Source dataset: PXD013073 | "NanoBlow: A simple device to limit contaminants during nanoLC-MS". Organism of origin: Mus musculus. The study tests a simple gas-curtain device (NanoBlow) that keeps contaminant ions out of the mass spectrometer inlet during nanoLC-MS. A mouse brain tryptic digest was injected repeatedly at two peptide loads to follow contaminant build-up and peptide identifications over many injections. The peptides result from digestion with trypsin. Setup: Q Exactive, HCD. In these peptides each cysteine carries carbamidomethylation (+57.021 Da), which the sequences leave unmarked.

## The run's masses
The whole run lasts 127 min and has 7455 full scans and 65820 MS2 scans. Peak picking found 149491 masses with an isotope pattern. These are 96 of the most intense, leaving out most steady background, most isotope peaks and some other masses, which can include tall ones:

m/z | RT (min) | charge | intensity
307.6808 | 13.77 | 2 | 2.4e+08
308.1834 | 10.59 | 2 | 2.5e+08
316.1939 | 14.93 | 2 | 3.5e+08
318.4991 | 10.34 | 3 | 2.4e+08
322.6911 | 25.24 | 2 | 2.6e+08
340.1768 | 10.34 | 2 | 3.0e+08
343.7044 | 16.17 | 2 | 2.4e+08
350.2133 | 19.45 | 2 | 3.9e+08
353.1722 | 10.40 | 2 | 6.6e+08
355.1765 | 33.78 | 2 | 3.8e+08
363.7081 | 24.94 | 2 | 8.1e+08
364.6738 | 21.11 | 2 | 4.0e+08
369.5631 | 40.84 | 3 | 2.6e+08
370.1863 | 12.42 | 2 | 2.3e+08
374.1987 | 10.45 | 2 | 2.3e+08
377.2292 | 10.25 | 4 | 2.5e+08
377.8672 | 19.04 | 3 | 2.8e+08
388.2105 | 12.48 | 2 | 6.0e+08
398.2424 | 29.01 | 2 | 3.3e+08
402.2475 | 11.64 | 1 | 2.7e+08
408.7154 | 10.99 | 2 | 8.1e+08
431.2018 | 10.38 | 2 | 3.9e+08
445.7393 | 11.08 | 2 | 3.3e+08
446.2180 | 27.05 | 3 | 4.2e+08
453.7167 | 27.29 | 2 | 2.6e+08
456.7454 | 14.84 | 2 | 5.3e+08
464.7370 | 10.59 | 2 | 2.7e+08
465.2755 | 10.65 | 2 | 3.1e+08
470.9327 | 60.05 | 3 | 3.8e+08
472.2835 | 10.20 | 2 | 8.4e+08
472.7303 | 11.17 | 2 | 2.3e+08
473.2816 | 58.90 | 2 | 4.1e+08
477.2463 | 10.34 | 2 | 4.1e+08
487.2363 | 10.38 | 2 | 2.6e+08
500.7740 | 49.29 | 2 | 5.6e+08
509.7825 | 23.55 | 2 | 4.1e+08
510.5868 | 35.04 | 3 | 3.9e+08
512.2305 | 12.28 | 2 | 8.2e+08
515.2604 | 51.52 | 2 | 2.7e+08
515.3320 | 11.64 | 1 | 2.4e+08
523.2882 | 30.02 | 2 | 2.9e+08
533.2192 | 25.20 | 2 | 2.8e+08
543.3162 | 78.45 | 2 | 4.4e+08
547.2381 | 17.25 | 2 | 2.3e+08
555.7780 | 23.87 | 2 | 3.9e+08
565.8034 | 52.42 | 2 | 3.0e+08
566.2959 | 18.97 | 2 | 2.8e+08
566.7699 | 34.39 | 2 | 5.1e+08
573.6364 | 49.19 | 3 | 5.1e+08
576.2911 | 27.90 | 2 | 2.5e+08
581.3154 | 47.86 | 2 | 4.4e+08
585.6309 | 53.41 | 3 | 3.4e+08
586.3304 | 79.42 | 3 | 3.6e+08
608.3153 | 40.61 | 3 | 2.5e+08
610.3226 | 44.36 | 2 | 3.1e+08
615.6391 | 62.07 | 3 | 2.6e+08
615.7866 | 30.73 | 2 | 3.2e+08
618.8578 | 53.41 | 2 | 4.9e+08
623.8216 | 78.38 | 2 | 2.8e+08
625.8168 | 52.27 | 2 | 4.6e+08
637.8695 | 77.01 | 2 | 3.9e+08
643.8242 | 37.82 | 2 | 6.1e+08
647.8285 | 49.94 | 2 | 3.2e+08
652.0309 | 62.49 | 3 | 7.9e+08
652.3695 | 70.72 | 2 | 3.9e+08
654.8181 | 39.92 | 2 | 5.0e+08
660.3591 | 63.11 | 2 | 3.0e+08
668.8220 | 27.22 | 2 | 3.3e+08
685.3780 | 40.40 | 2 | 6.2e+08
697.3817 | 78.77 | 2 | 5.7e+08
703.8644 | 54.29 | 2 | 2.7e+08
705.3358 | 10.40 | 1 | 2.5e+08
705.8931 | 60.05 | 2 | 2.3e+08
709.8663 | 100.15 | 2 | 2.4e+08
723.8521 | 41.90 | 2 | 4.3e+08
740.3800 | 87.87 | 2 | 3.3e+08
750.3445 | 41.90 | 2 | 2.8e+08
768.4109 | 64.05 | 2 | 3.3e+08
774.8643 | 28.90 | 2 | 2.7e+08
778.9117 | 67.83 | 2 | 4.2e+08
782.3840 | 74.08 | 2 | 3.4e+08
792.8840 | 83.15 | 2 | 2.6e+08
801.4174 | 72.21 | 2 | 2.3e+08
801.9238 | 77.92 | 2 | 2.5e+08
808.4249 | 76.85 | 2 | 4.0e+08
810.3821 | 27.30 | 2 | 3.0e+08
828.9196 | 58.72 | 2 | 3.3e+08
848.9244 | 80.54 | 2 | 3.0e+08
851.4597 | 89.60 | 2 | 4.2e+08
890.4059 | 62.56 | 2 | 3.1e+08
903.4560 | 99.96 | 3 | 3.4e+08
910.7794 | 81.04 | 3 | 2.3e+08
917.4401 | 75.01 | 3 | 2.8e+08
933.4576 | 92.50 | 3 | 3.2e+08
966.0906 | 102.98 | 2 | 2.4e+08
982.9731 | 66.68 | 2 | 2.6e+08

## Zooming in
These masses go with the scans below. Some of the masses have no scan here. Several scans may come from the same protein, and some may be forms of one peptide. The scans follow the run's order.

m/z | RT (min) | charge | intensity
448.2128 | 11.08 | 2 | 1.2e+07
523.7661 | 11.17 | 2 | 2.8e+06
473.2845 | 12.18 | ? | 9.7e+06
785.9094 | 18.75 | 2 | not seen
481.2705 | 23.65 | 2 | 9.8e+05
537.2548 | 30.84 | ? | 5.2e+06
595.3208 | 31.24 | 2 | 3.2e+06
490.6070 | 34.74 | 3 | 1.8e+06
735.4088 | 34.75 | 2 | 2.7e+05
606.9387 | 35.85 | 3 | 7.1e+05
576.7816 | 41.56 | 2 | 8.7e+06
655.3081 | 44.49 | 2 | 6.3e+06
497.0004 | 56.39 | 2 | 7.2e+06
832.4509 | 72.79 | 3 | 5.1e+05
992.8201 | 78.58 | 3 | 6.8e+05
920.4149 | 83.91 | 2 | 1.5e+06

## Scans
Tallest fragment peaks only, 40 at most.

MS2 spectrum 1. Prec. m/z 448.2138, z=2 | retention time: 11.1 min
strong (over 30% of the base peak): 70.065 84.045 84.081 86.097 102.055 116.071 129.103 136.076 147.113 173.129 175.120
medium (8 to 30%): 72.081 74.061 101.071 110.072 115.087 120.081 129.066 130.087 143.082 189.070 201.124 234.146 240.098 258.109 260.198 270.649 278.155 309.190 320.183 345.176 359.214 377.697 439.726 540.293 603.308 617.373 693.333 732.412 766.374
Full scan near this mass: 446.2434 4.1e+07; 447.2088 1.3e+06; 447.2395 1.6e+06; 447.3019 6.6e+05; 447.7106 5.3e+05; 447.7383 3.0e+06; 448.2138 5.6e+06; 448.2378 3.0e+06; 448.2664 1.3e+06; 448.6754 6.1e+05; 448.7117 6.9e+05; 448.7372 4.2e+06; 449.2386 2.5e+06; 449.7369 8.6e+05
Possible peptides:
* EQEFQSK	fairly confident, 95%
Source protein: V-type proton ATPase subunit G 2 (Atp6v1g2, Q9WTT4)
Ion assignments: 147.113 is y1 +K; 234.146 is y2 +S; 766.374 is y6; 258.109 is b2 +EQ; 129.103 is y1-H2O; 130.087 is y1-NH3; 345.176 is y3-NH3; 240.098 is b2-H2O; 102.055 is a1; 84.045 is Imm-E-H2O; 84.081 is Imm-K-NH3; 101.071 is Imm-Q; 120.081 is Imm-F

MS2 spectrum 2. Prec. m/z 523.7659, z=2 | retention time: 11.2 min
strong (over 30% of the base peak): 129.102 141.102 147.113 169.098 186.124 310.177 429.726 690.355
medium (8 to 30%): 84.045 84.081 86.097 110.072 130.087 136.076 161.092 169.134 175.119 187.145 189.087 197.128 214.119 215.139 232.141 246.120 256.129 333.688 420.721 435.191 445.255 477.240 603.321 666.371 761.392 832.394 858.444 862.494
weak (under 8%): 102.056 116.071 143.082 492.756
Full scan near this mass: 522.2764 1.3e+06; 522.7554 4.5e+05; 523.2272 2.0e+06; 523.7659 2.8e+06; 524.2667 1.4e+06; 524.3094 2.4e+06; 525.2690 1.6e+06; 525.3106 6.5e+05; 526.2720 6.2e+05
Possible peptides:
* TSPASGTGAAAR	confident, 99%
Source protein: Protein shisa-7 (Shisa7, Q8C3Q5)
Ion assignments: 175.119 is y1 +R; 445.255 is y5; 603.321 is y7 +GT; 690.355 is y8 +S; 761.392 is y9 +A; 858.444 is y10 +P; 429.726 is y10^2+; 189.087 is b2 +TS; 420.721 is y10-H2O^2+; 161.092 is a2; 214.119 is int. AAA; 256.129 is int. SPA

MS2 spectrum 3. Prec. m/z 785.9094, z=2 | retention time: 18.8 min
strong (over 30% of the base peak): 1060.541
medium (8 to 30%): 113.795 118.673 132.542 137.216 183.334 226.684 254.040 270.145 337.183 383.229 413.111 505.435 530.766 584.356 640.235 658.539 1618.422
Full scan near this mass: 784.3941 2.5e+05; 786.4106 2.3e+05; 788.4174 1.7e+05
Possible peptides:
* APTIQPQHSHEAVR	tentative, 60%
Source protein: Protein FAM131B (Fam131b, Q3TY60), if the peptide is right
Ion assignments: 1060.541 is y9; 530.766 is y9^2+; 270.145 is b3 +APT; 383.229 is b4 +I

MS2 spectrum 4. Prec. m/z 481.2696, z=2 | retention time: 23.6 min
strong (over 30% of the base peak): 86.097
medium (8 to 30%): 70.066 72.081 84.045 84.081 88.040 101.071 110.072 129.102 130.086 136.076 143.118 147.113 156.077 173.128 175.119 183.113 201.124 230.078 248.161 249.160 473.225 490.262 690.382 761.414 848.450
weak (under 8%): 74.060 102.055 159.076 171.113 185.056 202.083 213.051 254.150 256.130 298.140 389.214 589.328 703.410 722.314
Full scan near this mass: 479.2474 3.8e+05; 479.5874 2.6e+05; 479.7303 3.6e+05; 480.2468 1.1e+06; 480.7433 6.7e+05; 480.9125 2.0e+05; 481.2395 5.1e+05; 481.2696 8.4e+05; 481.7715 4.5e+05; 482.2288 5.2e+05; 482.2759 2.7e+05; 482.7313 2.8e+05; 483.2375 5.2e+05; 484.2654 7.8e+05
Possible peptides:
* LSATVTGGQK	confident, 99%
Source protein: Myelin proteolipid protein (Plp1, P60202)
Ion assignments: 147.113 is y1 +K; 389.214 is y4 +GGQ; 490.262 is y5 +T; 589.328 is y6 +V; 690.382 is y7 +T; 761.414 is y8 +A; 848.450 is y9 +S; 201.124 is b2 +LS; 129.102 is y1-H2O; 130.086 is y1-NH3; 183.113 is b2-H2O; 254.150 is b3-H2O; 173.128 is a2; 159.076 is int. SA; 72.081 is Imm-V; 74.060 is Imm-T; 84.045 is Imm-Q-NH3; 84.081 is Imm-K-NH3; 86.097 is Imm-L/I; 101.071 is Imm-Q

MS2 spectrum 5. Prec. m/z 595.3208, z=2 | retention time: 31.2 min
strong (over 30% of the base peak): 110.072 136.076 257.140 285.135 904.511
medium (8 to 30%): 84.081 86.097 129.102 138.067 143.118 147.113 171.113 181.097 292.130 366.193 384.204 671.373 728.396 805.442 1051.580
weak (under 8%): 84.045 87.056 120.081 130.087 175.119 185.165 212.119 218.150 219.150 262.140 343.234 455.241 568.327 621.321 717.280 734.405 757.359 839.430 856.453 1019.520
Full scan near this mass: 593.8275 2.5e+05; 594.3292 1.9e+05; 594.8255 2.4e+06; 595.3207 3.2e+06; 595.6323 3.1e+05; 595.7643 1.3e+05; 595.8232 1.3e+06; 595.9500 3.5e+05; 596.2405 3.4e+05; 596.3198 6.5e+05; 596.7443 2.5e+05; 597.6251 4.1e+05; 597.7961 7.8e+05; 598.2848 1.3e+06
Possible peptides:
* AVYQGPGSSPVK	confident, 99%
Source protein: Catechol O-methyltransferase (Comt, O88587)
Ion assignments: 147.113 is y1 +K; 343.234 is y3 +PV; 671.373 is y7; 728.396 is y8 +G; 856.453 is y9 +Q; 1019.520 is y10 +Y; 171.113 is b2 +AV; 129.102 is y1-H2O; 130.087 is y1-NH3; 839.430 is y9-NH3; 143.118 is a2; 84.045 is Imm-Q-NH3; 84.081 is Imm-K-NH3; 136.076 is Imm-Y
Apparently also in the isolation window: HFVALSTNTAK, charge 2, m/z 594.82; its peaks: 218.150 is y2; 285.135 is b2; 384.204 is b3; 455.241 is b4; 568.327 is b5; 621.321 is y6; 734.405 is y7; 805.442 is y8; 904.511 is y9; 1051.580 is y10

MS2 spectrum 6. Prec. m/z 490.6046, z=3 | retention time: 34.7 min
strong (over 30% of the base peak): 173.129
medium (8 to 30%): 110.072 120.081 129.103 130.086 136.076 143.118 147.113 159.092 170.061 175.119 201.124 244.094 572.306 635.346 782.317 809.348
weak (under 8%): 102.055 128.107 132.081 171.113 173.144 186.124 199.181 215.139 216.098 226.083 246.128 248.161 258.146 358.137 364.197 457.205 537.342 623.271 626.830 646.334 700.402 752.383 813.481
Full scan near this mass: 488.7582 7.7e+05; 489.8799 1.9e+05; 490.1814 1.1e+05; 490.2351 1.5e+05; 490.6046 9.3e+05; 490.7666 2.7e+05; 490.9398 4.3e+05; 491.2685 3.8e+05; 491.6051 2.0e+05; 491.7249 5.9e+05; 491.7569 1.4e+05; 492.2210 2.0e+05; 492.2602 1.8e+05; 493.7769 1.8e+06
Possible peptides:
* SLNENVLKPAQEK	fairly confident, 90%
Source protein: ADP-ribosylation factor GTPase-activating protein 1 (Arfgap1, Q9EPJ9)
Ion assignments: 147.113 is y1 +K; 572.306 is y5; 700.402 is y6 +K; 813.481 is y7 +L; 635.346 is y11^2+; 201.124 is b2 +SL; 129.103 is y1-H2O; 130.086 is y1-NH3; 258.146 is y2-H2O; 626.830 is y11-NH3^2+; 173.129 is a2; 216.098 is int. NE-CO; 226.083 is int. NE-H2O; 244.094 is int. NE; 358.137 is int. NEN; 457.205 is int. NENV; 102.055 is Imm-E

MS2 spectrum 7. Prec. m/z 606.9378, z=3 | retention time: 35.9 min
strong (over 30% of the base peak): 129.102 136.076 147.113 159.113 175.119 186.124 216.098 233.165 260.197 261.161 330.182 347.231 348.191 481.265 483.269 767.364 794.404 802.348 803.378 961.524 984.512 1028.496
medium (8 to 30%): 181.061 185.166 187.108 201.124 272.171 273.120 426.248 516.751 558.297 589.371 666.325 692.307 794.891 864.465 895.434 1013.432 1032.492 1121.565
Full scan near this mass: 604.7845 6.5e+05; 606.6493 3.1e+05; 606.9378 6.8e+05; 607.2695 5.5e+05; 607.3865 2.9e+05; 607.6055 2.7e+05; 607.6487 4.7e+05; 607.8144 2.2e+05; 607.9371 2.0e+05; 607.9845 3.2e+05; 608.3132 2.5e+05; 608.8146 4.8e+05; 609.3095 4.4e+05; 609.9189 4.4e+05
Possible peptides:
* SQGYGYMHQTSVSSMR	confident, 99%
Source protein: LIM zinc-binding domain-containing Nebulette (Nebl, Q9DC07)
Ion assignments: 175.119 is y1 +R; 666.325 is y6; 767.364 is y7 +T; 895.434 is y8 +Q; 1032.492 is y9 +H; 516.751 is y9^2+; 692.307 is y12^2+ +GYM; 802.348 is y14^2+ +GY; 216.098 is b2 +SQ; 273.120 is b3 +G; 136.076 is Imm-Y

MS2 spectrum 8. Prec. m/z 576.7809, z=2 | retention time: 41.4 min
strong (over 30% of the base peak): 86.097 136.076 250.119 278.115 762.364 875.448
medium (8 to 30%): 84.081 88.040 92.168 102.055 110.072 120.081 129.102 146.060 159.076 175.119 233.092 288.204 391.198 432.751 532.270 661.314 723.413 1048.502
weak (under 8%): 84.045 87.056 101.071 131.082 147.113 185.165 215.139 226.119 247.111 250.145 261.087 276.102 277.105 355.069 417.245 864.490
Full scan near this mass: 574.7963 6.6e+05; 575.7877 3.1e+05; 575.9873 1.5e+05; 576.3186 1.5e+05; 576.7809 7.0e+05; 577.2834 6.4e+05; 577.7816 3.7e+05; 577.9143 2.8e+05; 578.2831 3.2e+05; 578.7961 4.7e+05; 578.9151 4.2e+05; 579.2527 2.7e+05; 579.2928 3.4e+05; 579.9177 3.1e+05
Possible peptides:
* NYITEDELR	confident, 99%
Source protein: Alpha-actinin-1 (Actn1, Q7TPR4)
Ion assignments: 175.119 is y1 +R; 288.204 is y2 +L; 417.245 is y3 +E; 532.270 is y4 +D; 661.314 is y5 +E; 762.364 is y6 +T; 875.448 is y7 +I; 278.115 is b2 +NY; 391.198 is b3 +I; 261.087 is b2-NH3; 87.056 is a1; 250.119 is a2; 215.139 is int. IT; 84.045 is Imm-E-H2O; 86.097 is Imm-L/I; 88.040 is Imm-D; 102.055 is Imm-E; 136.076 is Imm-Y

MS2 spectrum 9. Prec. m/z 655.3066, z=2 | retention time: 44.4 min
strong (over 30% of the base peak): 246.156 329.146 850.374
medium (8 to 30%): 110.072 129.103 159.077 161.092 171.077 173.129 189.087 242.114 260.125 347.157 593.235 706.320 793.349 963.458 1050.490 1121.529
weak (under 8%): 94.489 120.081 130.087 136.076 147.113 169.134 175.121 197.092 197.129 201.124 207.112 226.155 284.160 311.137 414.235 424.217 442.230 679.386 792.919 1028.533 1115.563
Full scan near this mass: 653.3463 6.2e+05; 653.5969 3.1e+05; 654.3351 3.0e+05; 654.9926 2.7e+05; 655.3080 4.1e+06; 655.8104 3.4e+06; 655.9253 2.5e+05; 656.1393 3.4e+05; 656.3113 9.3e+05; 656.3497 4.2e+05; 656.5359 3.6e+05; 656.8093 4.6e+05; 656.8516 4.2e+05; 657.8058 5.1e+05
Possible peptides: no peptide assigned

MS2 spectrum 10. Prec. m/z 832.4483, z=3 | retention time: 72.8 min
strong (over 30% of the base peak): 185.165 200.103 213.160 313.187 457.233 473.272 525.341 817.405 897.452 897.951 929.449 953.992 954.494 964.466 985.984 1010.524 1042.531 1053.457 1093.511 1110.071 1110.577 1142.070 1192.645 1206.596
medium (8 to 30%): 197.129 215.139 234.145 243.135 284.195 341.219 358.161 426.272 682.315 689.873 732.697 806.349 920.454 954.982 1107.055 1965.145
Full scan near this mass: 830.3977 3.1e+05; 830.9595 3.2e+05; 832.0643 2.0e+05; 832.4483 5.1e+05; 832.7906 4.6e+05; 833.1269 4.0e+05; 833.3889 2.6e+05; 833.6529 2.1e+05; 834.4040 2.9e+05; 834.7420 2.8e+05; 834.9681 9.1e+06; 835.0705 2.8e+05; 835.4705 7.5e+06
Possible peptides:
* VLAQLLGM[Oxidation]VCEVRPQVHPNYR	fairly confident, 90%
Source protein: V-type proton ATPase subunit G 2 (Atp6v1g2, Q9WTT4)
Ion assignments: 457.233 is y7^2+; 1010.524 is y8 +P; 929.449 is y15^2+; 985.984 is y16^2+ +L; 1042.531 is y17^2+ +L; 1142.070 is y19^2+ +AQ; 213.160 is b2 +VL; 284.195 is b3 +A; 525.341 is b5 +QL; 897.452 is y15-CH4SO^2+; 920.454 is y15-H2O^2+; 953.992 is y16-CH4SO^2+; 1110.071 is y19-CH4SO^2+; 185.165 is a2; 313.187 is int. LAQ; 426.272 is int. LAQL; 897.951 is y15-CH4SO^2+ 13C; 954.494 is y16-CH4SO^2+ 13C; 1110.577 is y19-CH4SO^2+ 13C
Apparently also in the isolation window: EIDVLEFGESAPAASK, charge 2, m/z 831.92; its peaks: 234.145 is y2; 243.135 is b2; 358.161 is b3; 473.272 is y5; 817.405 is y9; 1093.511 is y11; 1206.596 is y12

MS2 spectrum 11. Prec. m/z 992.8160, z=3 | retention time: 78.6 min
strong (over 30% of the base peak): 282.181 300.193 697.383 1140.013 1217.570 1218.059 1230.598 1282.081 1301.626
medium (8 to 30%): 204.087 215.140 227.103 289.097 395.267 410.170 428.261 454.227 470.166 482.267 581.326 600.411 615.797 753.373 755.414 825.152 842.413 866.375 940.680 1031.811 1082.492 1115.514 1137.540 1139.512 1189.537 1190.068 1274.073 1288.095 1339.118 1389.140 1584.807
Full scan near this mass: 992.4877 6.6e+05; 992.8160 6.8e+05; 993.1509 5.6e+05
Possible peptides:
* VVTIEGVDSNMCCGTHVSN[Deamidated]LSDLQVIK	doubtful, 25%
* VVTIEGVDSN[Deamidated]MCCGTHVSNLSDLQVIK	doubtful, 25%
The doubt is over which residue is modified.
Source protein: Alanyl-tRNA editing protein Aarsd1 (Aarsd1, Q3THG9), if the peptide is right
Ion assignments for the leading candidate: 600.411 is y5; 1082.492 is y19^2+; 1140.013 is y20^2+ +D; 1189.537 is y21^2+ +V; 1218.059 is y22^2+ +G; 1339.118 is y24^2+ +IE; 300.193 is b3 +VVT; 1274.073 is y23-NH3^2+; 282.181 is b3-H2O; 395.267 is b4-H2O; 581.326 is b6-H2O

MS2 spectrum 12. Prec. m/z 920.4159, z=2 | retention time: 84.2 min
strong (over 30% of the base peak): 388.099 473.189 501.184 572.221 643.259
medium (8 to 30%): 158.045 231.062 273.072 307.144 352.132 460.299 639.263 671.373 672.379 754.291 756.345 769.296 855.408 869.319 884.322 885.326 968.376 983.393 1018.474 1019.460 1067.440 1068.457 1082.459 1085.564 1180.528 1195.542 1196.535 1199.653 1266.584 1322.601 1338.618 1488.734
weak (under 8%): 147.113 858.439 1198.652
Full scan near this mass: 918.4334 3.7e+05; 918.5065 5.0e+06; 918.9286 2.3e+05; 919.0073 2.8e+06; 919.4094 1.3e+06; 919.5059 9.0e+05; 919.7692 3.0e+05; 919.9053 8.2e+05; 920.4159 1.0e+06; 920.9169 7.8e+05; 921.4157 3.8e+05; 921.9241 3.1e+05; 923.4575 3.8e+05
Possible peptides:
* DDELTALVVDNGSGM[Oxidation]CK	confident, 99%
Source protein: Beta-actin-like protein 2 (Actbl2, Q8BFZ3)
Ion assignments: 147.113 is y1 +K; 307.144 is y2 +C; 769.296 is y7; 884.322 is y8 +D; 983.393 is y9 +V; 1082.459 is y10 +V; 1195.542 is y11 +L; 1266.584 is y12 +A; 231.062 is b2 +DD; 473.189 is b4 +EL; 885.326 is y8 13C

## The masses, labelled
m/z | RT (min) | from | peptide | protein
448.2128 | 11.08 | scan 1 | EQEFQSK | Atp6v1g2
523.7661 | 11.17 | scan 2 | TSPASGTGAAAR | Shisa7
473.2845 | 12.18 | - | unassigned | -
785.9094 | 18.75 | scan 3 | APTIQPQHSHEAVR (uncertain) | Fam131b, if the peptide is right
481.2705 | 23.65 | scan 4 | LSATVTGGQK | Plp1
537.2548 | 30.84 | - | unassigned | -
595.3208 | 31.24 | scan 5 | AVYQGPGSSPVK | Comt
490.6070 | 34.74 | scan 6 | SLNENVLKPAQEK | Arfgap1
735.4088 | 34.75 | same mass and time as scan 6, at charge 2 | SLNENVLKPAQEK | Arfgap1
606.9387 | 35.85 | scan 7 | SQGYGYMHQTSVSSMR | Nebl
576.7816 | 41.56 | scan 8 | NYITEDELR | Actn1
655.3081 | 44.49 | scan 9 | unassigned | -
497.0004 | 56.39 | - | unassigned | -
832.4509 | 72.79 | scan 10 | VLAQLLGM[Oxidation]VCEVRPQVHPNYR | Atp6v1g2
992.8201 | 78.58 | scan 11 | VVTIEGVDSNMCCGTHVSN[Deamidated]LSDLQVIK (only a guess) | Aarsd1, if the peptide is right
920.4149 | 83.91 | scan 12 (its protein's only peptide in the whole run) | DDELTALVVDNGSGM[Oxidation]CK | Actbl2 (rests on one peptide)

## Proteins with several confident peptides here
- Scans 1 and 10: 2 peptides of V-type proton ATPase subunit G 2 (Atp6v1g2, Q9WTT4). These scans cover residues 52-58 and 95-115 of its 118 residues.